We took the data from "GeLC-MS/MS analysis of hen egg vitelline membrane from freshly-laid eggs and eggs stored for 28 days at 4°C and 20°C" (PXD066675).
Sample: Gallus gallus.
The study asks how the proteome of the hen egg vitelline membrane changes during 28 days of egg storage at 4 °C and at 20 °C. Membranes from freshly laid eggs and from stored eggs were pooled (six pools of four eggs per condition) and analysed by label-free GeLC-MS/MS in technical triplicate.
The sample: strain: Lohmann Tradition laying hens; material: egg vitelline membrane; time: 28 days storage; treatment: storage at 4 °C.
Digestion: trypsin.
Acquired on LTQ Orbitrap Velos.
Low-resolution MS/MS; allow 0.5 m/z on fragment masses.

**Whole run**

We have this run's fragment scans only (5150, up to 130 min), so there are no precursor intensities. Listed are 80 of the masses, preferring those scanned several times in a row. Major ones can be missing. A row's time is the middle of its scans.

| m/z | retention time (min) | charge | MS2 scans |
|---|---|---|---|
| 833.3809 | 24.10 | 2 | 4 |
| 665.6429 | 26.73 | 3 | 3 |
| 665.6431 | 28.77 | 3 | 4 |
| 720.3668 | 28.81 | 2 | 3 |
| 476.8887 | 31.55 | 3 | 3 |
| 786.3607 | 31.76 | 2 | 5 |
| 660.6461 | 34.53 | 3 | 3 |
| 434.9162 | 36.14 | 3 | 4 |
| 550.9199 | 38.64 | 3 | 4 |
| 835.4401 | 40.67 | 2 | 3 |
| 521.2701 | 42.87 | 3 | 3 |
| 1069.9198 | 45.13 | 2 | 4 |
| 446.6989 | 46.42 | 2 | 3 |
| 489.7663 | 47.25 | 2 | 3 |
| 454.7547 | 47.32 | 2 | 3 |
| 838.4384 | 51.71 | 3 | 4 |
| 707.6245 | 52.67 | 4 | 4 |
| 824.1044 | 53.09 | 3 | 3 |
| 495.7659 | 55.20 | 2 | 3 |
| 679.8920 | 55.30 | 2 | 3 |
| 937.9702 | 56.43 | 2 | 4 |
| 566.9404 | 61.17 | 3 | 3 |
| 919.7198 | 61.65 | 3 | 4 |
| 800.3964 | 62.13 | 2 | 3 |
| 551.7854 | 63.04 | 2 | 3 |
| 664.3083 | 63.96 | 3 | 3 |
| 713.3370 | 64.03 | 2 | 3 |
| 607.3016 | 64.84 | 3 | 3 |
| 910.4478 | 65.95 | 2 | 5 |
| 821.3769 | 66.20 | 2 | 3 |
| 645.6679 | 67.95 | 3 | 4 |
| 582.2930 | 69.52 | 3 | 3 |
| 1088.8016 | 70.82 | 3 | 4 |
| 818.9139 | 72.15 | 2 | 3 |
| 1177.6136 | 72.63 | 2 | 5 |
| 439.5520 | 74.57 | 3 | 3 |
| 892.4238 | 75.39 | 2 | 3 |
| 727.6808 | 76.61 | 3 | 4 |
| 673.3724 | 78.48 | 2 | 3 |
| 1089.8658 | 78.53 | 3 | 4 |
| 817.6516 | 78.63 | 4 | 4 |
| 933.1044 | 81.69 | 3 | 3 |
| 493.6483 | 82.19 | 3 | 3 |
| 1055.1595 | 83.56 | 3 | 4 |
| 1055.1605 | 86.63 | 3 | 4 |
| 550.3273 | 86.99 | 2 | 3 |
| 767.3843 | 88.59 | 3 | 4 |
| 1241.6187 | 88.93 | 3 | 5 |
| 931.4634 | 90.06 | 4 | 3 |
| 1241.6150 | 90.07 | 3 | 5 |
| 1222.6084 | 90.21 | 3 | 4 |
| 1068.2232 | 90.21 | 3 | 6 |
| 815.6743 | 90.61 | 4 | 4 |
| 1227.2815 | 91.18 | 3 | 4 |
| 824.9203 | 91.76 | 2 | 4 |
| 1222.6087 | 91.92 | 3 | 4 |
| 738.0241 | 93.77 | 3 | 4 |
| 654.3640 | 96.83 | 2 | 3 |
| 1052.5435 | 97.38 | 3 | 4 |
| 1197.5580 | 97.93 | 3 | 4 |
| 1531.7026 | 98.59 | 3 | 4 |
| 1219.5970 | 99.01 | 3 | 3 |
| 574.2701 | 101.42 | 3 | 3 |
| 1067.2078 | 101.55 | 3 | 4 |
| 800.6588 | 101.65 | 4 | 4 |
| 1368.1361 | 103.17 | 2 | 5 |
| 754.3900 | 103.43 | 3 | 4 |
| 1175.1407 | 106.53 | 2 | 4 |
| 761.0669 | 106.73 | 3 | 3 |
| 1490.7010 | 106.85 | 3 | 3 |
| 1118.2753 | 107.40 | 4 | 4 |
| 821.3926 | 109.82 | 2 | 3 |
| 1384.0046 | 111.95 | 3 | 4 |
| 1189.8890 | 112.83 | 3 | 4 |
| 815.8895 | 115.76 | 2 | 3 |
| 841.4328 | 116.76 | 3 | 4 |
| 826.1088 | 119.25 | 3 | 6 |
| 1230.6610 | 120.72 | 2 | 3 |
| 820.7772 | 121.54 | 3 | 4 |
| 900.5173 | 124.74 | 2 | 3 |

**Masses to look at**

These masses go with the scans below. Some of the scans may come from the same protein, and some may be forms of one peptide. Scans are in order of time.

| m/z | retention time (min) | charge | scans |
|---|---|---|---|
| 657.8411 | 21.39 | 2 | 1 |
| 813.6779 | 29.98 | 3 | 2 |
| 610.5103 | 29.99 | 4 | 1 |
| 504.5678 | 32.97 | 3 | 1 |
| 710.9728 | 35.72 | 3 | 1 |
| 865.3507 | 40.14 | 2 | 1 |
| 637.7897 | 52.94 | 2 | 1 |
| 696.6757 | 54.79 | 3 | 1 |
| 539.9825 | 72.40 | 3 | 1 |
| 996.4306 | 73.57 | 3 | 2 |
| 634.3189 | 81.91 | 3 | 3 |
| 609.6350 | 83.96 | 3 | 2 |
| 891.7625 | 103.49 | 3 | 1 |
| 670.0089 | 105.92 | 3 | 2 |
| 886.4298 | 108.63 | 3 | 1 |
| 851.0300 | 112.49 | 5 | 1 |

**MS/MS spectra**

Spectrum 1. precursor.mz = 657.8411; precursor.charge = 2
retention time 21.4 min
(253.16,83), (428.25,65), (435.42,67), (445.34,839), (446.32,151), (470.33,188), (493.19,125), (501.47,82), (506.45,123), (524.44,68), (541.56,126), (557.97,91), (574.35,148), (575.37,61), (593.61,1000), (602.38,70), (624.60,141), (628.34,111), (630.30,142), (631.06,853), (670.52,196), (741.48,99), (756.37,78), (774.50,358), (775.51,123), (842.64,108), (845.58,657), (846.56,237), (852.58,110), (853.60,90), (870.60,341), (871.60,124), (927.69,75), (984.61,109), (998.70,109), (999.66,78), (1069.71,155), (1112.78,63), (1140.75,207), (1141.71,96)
Peaks accounted for: 445.34 (y5+), 574.35 (y6+), 774.50 (y8+), 845.58 (y9+), 501.47 (y10++), 557.97 (y11++), 593.61 (y12++), 470.33 (b4+), 541.56 (b5+), 670.52 (b6+), 741.48 (b7+), 870.60 (b8+), 927.69 (b9+), 998.70 (b10+), 1069.71 (b11+), 1140.75 (b12+), 428.25 (y5-NH3+), 756.37 (y8-H2O+), 984.61 (y10-NH3+), 524.44 (b5-NH3+), 852.58 (b8-H2O+), 1112.78 (a12+), 446.32 (y5+ 13C), 575.37 (y6+ 13C), 775.51 (y8+ 13C), 846.56 (y9+ 13C), 871.60 (b8+ 13C), 999.66 (b10+ 13C), 1141.71 (b12+ 13C)
What it could be:
  EALRAEAEGAAAR [99%]

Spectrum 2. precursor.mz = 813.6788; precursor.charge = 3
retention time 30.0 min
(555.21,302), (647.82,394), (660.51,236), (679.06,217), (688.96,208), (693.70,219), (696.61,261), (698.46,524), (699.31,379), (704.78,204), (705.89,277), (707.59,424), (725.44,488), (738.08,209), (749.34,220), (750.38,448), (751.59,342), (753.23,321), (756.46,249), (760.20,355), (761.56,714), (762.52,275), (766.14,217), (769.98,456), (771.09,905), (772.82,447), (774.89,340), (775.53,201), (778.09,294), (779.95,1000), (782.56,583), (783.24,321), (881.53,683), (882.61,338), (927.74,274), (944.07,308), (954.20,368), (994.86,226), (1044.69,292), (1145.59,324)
Peaks accounted for: 881.53 (y9+), 1044.69 (y10+), 1145.59 (y11+), 647.82 (b10++), 698.46 (b11++), 779.95 (b12++), 555.21 (y5+ or b4+), 882.61 (y9+ 13C)
What it could be:
  KEC[Carbamidomethyl]HC[Carbamidomethyl]TYEGETYAPGTSFSSK [60%]

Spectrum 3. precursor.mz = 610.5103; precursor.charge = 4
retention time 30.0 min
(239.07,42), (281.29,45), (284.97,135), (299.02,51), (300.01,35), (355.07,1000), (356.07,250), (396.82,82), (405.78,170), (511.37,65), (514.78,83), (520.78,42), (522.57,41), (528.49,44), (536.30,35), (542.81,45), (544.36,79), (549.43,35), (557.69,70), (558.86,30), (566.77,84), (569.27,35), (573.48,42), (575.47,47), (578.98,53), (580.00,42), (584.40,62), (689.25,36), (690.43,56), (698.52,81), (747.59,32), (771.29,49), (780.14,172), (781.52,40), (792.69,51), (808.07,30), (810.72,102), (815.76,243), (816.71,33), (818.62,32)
Peaks accounted for: 405.78 (y8++), 573.48 (y11++), 698.52 (b11++), 780.14 (b12++), 815.76 (b13++)
What it could be:
  KEC[Carbamidomethyl]HC[Carbamidomethyl]TYEGETYAPGTSFSSK [90%]

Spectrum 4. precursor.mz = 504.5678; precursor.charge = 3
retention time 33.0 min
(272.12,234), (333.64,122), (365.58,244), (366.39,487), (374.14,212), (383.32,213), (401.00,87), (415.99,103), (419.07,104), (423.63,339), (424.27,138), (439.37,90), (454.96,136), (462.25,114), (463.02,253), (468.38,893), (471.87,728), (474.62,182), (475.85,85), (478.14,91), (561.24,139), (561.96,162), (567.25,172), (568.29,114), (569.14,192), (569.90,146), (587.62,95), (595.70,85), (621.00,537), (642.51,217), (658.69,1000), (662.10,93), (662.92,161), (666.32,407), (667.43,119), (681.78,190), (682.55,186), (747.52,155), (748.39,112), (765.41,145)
Peaks accounted for: 272.12 (y2+), 747.52 (y6+), 423.63 (y7++), 567.25 (b6+), 666.32 (b7+), 333.64 (b7++), 765.41 (b8+), 383.32 (b8++), 621.00 (b12++), 667.43 (b7+ 13C)
What it could be:
  HGEDAGVVC[Carbamidomethyl]SDIPR [90%]

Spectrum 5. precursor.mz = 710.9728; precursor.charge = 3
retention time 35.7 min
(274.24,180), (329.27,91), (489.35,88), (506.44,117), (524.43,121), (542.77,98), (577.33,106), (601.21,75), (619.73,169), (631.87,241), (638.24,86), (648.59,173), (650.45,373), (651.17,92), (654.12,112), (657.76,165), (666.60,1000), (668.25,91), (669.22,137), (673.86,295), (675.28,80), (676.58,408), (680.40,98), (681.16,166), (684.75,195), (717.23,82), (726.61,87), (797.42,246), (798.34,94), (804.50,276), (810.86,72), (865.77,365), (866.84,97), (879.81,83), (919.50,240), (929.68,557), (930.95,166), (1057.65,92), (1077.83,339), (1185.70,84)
Peaks accounted for: 524.43 (y4+), 797.42 (y6+), 1185.70 (y9+), 726.61 (y11++), 865.77 (y13++), 577.33 (y13+++), 929.68 (y14++), 274.24 (b2+), 680.40 (b5+), 668.25 (b10++), 804.50 (b12++), 798.34 (y6+ 13C)
What it could be:
  IC[Carbamidomethyl]KYDEHEC[Carbamidomethyl]VC[Carbamidomethyl]IYEGR [90%]

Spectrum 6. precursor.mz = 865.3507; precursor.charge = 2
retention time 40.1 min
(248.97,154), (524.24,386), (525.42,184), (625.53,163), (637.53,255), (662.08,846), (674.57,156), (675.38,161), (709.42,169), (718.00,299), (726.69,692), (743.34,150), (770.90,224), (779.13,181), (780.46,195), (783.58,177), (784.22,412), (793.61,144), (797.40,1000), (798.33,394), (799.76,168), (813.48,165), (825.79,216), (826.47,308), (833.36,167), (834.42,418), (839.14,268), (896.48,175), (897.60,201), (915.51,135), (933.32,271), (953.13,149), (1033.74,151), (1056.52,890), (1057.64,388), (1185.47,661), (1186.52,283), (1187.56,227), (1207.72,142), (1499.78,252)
Compared with scan 5, the neutral mass is about 401.21 Da lighter. Shared peaks include that scan's y4+, y6+, y9+ and y11++.
Peaks accounted for: 524.24 (y4+), 637.53 (y5+), 797.40 (y6+), 896.48 (y7+), 1056.52 (y8+), 1185.47 (y9+), 662.08 (y10++), 726.69 (y11++), 784.22 (y12++), 674.57 (b5+), 834.42 (b6+), 933.32 (b7+), 780.46 (y6-NH3+), 915.51 (b7-H2O+), 798.33 (y6+ 13C), 1057.64 (y8+ 13C), 1186.52 (y9+ 13C)
What it could be:
  YDEHEC[Carbamidomethyl]VC[Carbamidomethyl]IYEGR [99%]

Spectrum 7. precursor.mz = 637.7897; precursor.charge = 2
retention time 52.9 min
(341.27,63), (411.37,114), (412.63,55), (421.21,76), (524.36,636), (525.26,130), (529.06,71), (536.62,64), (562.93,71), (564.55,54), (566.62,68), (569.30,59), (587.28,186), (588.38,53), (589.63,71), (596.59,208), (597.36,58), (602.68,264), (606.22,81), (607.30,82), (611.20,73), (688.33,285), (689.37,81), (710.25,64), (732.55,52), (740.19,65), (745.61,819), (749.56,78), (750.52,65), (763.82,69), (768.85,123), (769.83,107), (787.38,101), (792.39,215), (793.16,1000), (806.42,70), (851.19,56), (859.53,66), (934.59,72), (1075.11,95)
Peaks accounted for: 688.33 (y5+), 602.68 (y10++), 587.28 (b6+), 569.30 (b6-H2O+), 588.38 (b6+ 13C), 689.37 (y5+ 13C)
What it could be:
  AEDTGIYFC[Carbamidomethyl]AK [90%]

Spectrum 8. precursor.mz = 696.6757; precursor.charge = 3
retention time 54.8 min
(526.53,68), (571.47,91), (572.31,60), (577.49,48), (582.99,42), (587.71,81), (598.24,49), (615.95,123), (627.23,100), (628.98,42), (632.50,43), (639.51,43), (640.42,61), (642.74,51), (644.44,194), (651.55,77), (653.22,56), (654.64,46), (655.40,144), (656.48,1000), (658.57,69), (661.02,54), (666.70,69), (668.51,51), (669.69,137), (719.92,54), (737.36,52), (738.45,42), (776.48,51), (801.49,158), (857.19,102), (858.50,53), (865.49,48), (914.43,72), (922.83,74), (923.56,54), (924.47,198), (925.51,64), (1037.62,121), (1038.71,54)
Peaks accounted for: 651.55 (y5+), 924.47 (y7+), 1037.62 (y8+), 587.71 (y9++), 865.49 (y14++), 615.95 (y15+++), 526.53 (b9++), 582.99 (b10++), 776.48 (b13++), 655.40 (b6-NH3+), 644.44 (y10++ or a6+), 801.49 (b7+ or y13++), 925.51 (y7+ 13C), 1038.71 (y8+ 13C)
What it could be:
  NEDQKGELHIC[Carbamidomethyl]LNYQVK [99%]

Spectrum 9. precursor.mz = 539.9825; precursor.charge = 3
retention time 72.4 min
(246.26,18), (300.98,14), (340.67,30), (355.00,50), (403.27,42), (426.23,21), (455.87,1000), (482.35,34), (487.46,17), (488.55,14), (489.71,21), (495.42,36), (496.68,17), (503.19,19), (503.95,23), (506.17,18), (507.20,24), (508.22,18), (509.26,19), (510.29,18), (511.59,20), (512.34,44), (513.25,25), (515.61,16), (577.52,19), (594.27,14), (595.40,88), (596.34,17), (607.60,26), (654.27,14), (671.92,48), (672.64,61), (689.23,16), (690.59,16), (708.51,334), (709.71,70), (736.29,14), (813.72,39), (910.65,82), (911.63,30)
Peaks accounted for: 813.72 (y7+), 910.65 (y8+), 455.87 (y8++), 512.34 (y9++), 482.35 (b5+), 595.40 (b6+), 708.51 (b7+), 355.00 (b7++), 403.27 (b8++), 596.34 (b6+ 13C), 911.63 (y8+ 13C)
What it could be:
  SHGVTIIPPLQNTLK [90%]

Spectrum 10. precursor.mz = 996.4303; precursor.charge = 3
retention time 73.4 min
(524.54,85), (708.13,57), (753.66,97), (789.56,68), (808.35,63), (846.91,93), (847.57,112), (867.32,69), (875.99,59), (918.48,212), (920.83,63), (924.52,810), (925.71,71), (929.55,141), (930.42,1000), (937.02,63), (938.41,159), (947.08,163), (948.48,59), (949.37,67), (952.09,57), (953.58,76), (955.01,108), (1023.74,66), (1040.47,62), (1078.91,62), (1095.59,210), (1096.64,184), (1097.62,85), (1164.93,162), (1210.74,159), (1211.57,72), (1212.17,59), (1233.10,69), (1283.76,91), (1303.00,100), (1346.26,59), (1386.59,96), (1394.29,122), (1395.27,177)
Peaks accounted for: 524.54 (y4+), 753.66 (y6+), 924.52 (y8+), 1095.59 (y10+), 1210.74 (y11+), 1164.93 (y21++), 1394.29 (y25++), 953.58 (b9+), 1283.76 (b12+), 947.08 (b17++), 1023.74 (b19-H2O++), 925.71 (y8+ 13C), 1211.57 (y11+ 13C)
What it could be:
  LSPSFQGHVC[Carbamidomethyl]GLC[Carbamidomethyl]GNYDGNGNNDFTTR [90%]

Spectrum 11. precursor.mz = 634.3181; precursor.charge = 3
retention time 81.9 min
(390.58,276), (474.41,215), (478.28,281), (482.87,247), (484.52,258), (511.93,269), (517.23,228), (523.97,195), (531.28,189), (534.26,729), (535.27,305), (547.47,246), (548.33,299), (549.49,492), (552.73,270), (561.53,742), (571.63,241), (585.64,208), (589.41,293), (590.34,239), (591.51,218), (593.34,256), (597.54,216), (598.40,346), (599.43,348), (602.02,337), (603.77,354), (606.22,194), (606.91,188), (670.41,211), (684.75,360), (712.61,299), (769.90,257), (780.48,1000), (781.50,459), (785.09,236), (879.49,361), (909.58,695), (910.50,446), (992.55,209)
Peaks accounted for: 534.26 (y4+), 780.48 (y6+), 909.58 (y7+), 511.93 (y8++), 712.61 (y12++), 478.28 (b4+), 549.49 (b5+), 879.49 (b8+), 992.55 (b9+), 561.53 (b10++), 684.75 (b12++), 785.09 (b14++), 517.23 (y4-NH3+), 531.28 (b5-H2O+), 535.27 (y4+ 13C), 781.50 (y6+ 13C), 910.50 (y7+ 13C)
What it could be:
  SKYVASNELEFVNSWK [90%]

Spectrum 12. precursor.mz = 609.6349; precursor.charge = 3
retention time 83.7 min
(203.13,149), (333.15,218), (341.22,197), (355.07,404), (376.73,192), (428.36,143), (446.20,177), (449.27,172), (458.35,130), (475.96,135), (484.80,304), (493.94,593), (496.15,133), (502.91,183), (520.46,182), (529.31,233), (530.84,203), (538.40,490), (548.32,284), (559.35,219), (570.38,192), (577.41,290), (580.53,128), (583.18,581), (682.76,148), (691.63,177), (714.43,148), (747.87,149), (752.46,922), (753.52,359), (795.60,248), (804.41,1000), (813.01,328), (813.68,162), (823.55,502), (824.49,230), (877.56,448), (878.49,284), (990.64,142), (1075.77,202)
Peaks accounted for: 333.15 (y2+), 548.32 (y4+), 752.46 (y6+), 376.73 (y6++), 823.55 (y7+), 570.38 (y11++), 691.63 (y13++), 813.01 (y16++), 203.13 (b2+), 446.20 (b5+), 559.35 (b6+), 502.91 (b11++), 1075.77 (b12+), 538.40 (b12++), 747.87 (b16++), 428.36 (b5-H2O+), 458.35 (b10-H2O++), 493.94 (b11-H2O++), 529.31 (b12-H2O++), 753.52 (y6+ 13C), 824.49 (y7+ 13C)
What it could be:
  TTSGVIEGTSAAFGNTWK [90%]

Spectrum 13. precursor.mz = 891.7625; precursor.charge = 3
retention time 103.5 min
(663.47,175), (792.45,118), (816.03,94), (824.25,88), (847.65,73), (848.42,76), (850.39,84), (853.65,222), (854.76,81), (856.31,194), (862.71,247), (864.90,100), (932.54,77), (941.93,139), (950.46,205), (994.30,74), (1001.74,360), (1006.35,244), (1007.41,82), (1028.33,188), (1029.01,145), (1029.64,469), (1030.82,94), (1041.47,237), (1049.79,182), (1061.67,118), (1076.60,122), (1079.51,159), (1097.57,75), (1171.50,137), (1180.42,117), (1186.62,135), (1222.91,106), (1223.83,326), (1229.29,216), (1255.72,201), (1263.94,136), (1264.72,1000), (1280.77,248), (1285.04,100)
Peaks accounted for: 663.47 (y6+), 792.45 (y7+), 950.46 (y9+), 1079.51 (y10+), 1180.42 (y11+), 1171.50 (y20++), 862.71 (b14++), 941.93 (b16++), 1006.35 (b17++), 1049.79 (b18++), 853.65 (b14-H2O++)
What it could be:
  GFQIM[Oxidation]PHVQYIYTEASESLC[Carbamidomethyl]GVK [90%]

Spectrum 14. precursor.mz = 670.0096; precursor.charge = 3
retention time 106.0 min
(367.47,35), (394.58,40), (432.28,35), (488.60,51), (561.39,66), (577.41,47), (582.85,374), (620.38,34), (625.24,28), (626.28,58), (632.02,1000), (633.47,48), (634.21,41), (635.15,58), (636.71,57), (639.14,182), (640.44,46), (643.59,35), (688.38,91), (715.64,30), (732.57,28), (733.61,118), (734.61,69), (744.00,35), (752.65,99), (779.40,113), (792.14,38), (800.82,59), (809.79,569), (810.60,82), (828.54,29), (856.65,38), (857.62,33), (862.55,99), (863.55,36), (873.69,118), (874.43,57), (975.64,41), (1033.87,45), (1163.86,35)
Peaks accounted for: 432.28 (y3+), 561.39 (y4+), 733.61 (y6+), 862.55 (y7+), 975.64 (y8+), 488.60 (y8++), 1163.86 (y10+), 639.14 (y11++), 688.38 (y12++), 752.65 (y13++), 809.79 (y14++), 873.69 (y15++), 632.02 (y16+++), 633.47 (b5+), 732.57 (b6+), 828.54 (b7-NH3+), 734.61 (y6+ 13C), 863.55 (y7+ 13C)
What it could be:
  DFKNQVLGMLETAEKER [99%]

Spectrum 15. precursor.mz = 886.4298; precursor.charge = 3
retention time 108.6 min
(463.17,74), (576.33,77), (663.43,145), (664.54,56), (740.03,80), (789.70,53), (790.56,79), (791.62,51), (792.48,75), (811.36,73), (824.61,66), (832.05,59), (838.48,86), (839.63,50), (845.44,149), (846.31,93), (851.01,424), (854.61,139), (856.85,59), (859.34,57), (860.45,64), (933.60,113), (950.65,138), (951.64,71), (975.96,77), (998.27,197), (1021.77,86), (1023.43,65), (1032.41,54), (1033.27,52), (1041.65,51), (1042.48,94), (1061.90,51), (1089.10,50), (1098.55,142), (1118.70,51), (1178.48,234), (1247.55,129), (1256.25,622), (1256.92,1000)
Compared with scan 13, the neutral mass is about 16.00 Da lighter. Recurring here: that scan's y6+, y7+ and y9+. Shifted by that mass, divided by the ion's charge: scan 13's b14++ to 854.61, b16++ to 933.60, b17++ to 998.27.
Peaks accounted for: 463.17 (y4+), 576.33 (y5+), 663.43 (y6+), 792.48 (y7+), 950.65 (y9+), 811.36 (b7+), 854.61 (b14++), 933.60 (b16++), 998.27 (b17++), 1178.48 (b20++), 1256.25 (b22++), 845.44 (b14-H2O++), 1089.10 (b19-H2O++), 1247.55 (b22-H2O++ or b22-NH3++), 664.54 (y6+ 13C), 951.64 (y9+ 13C)
What it could be:
  GFQIMPHVQYIYTEASESLC[Carbamidomethyl]GVK [90%]

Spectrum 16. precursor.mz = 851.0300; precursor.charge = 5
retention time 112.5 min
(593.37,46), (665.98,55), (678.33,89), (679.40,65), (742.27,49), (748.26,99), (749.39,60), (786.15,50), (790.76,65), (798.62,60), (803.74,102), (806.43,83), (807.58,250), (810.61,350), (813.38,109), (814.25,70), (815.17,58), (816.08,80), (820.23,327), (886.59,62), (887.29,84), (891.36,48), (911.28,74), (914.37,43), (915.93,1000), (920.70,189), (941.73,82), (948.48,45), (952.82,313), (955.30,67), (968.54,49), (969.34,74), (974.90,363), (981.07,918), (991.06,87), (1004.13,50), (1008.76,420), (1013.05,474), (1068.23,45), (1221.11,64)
Peaks accounted for: 678.33 (y11++), 820.23 (y21+++), 974.90 (y25+++), 593.37 (b5+), 665.98 (b11++), 941.73 (b16++)
What it could be:
  GFQIM[Oxidation]PHVQYIYTEASESLC[Carbamidomethyl]GVKLEVNKYQYLITGR [90%]

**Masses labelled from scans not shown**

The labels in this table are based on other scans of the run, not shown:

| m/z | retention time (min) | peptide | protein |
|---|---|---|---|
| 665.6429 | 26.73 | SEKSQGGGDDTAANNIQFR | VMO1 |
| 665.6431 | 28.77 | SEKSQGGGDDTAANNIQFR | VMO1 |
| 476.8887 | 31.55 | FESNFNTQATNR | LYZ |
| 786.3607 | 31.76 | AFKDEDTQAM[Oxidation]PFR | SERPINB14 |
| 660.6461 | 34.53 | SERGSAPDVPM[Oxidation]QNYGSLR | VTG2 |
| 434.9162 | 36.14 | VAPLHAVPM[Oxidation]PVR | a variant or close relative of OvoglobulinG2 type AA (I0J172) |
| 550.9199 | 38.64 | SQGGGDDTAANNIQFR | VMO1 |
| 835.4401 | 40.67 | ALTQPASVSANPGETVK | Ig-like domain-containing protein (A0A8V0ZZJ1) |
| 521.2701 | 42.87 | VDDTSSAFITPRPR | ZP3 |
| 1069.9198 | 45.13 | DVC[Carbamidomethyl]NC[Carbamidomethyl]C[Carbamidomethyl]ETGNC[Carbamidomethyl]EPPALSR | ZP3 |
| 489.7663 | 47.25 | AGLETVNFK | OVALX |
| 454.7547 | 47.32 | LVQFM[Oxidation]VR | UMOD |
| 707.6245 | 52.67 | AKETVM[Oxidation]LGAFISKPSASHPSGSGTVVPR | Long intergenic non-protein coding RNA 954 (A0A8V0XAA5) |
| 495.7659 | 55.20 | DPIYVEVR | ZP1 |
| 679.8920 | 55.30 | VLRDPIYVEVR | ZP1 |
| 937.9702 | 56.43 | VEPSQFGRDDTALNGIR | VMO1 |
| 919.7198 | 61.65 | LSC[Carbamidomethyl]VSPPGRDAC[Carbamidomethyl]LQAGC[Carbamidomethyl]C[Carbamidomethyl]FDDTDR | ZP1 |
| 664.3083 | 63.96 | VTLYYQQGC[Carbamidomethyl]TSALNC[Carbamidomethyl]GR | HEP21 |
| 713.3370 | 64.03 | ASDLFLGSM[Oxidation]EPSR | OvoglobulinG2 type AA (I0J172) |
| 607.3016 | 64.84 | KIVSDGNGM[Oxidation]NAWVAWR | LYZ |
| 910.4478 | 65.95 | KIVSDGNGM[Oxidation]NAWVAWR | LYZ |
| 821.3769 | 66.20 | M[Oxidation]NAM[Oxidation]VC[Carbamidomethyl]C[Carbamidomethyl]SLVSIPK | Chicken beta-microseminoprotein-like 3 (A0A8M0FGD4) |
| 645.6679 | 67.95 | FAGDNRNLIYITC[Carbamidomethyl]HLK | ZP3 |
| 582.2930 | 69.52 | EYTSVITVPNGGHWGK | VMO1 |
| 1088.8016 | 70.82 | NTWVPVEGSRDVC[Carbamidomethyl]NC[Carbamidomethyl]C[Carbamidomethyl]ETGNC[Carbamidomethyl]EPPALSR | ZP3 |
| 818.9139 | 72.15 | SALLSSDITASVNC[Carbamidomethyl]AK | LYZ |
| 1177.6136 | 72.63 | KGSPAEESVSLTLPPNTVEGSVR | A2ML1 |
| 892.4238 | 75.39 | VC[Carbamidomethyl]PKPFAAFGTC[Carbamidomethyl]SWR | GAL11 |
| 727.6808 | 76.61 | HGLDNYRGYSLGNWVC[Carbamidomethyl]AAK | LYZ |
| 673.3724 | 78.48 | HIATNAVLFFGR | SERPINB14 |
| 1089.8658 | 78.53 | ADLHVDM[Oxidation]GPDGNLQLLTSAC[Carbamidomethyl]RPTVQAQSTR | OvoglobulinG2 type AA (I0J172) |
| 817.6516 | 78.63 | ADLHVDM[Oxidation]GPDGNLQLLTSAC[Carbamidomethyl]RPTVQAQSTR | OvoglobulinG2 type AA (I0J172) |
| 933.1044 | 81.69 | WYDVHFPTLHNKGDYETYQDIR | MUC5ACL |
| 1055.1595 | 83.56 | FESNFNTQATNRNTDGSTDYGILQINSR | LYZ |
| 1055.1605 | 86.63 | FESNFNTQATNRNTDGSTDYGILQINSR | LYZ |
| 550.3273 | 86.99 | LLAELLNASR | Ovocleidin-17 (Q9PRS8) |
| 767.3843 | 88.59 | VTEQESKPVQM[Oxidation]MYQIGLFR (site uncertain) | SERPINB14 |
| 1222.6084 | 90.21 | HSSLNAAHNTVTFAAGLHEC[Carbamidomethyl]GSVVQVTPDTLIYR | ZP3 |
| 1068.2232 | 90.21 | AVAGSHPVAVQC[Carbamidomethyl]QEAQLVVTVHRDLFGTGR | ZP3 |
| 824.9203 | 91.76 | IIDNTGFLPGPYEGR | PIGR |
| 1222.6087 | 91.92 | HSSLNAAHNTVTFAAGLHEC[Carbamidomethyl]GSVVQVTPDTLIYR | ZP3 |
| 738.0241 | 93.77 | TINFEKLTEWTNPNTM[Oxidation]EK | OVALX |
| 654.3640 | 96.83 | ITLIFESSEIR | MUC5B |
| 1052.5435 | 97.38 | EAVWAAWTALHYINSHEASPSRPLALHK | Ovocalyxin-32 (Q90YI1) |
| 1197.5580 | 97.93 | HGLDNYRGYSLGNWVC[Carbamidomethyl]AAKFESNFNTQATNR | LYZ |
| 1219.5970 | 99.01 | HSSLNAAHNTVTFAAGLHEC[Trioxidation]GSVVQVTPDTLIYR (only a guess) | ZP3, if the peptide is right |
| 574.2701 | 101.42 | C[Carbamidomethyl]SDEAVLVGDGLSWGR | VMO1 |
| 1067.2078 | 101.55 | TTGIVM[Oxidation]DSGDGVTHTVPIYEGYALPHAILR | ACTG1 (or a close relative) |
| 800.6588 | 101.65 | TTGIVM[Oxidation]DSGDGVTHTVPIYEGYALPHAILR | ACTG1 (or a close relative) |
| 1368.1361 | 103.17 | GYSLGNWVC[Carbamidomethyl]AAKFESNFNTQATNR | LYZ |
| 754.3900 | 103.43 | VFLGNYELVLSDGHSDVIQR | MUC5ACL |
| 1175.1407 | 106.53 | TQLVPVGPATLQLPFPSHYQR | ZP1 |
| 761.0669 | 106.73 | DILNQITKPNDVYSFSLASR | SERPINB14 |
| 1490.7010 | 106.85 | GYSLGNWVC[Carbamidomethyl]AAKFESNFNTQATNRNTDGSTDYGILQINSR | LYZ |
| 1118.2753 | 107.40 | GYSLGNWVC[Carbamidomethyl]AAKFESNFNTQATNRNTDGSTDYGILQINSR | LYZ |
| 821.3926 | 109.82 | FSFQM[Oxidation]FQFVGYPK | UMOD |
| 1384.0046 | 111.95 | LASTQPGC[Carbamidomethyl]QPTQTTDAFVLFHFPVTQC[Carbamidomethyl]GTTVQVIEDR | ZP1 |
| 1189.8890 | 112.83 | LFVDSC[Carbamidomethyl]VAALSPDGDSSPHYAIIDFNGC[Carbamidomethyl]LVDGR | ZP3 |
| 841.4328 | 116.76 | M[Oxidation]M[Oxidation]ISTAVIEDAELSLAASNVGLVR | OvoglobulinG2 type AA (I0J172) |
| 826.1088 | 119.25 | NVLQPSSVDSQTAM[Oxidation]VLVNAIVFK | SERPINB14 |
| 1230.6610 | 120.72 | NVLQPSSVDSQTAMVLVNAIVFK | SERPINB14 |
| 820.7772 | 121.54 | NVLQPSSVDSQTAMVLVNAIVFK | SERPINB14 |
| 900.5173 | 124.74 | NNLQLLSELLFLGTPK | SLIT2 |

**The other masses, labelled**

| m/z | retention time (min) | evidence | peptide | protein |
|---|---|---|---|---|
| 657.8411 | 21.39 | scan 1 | EALRAEAEGAAAR | OLFML3 |
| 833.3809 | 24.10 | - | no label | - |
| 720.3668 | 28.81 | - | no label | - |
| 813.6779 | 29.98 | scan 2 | KEC[Carbamidomethyl]HC[Carbamidomethyl]TYEGETYAPGTSFSSK (uncertain) | MUC5ACL, if the peptide is right |
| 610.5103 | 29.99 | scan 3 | KEC[Carbamidomethyl]HC[Carbamidomethyl]TYEGETYAPGTSFSSK | MUC5ACL |
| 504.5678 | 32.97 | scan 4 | HGEDAGVVC[Carbamidomethyl]SDIPR | CD163L |
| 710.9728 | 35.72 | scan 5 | IC[Carbamidomethyl]KYDEHEC[Carbamidomethyl]VC[Carbamidomethyl]IYEGR | MUC5ACL |
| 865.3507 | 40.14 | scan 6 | YDEHEC[Carbamidomethyl]VC[Carbamidomethyl]IYEGR | MUC5ACL |
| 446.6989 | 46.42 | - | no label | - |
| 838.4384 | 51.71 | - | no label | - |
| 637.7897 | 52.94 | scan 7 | AEDTGIYFC[Carbamidomethyl]AK | a variant or close relative of Ig-like domain-containing protein (A0A8V0XLK0) |
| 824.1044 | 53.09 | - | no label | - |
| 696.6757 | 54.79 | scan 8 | NEDQKGELHIC[Carbamidomethyl]LNYQVK | MUC5ACL |
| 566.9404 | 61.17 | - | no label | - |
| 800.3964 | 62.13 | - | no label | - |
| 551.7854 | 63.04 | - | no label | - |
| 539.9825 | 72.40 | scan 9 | SHGVTIIPPLQNTLK | MUC5ACL |
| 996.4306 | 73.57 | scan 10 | LSPSFQGHVC[Carbamidomethyl]GLC[Carbamidomethyl]GNYDGNGNNDFTTR | MUC5ACL |
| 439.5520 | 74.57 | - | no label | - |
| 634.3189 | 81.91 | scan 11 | SKYVASNELEFVNSWK | MUC6 |
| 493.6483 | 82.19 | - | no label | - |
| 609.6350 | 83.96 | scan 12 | TTSGVIEGTSAAFGNTWK | MUC5ACL |
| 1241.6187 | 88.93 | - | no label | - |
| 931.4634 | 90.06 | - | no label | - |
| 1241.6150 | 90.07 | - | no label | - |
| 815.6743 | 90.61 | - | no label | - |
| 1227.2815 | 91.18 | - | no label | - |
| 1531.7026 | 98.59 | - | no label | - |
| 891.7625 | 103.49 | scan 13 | GFQIM[Oxidation]PHVQYIYTEASESLC[Carbamidomethyl]GVK | TIMP3 |
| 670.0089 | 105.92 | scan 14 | DFKNQVLGMLETAEKER | OLFML3 |
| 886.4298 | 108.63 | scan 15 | GFQIMPHVQYIYTEASESLC[Carbamidomethyl]GVK | TIMP3 |
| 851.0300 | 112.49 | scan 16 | GFQIM[Oxidation]PHVQYIYTEASESLC[Carbamidomethyl]GVKLEVNKYQYLITGR | TIMP3 |
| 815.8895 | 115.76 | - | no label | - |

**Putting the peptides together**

- Scans 1 and 14: 2 peptides of Olfactomedin-like protein 3 (OLFML3, Q25C36). These scans cover residues 55-84 of its 392 residues.
- Scans 3, 5, 6, 8, 9, 10 and 12: 7 peptides of VWFD domain-containing protein (MUC5ACL, A0A8V0ZNE4). These scans cover residues 56-70, 396-416, 588-605, 1027-1053, 1263-1278 and 1602-1618 of its 2139 residues. Scan 2 may belong here too.
- Scans 13, 15 and 16: 2 peptides of Metalloproteinase inhibitor 3 (TIMP3, P26652). These scans cover residues 73-108 of its 212 residues.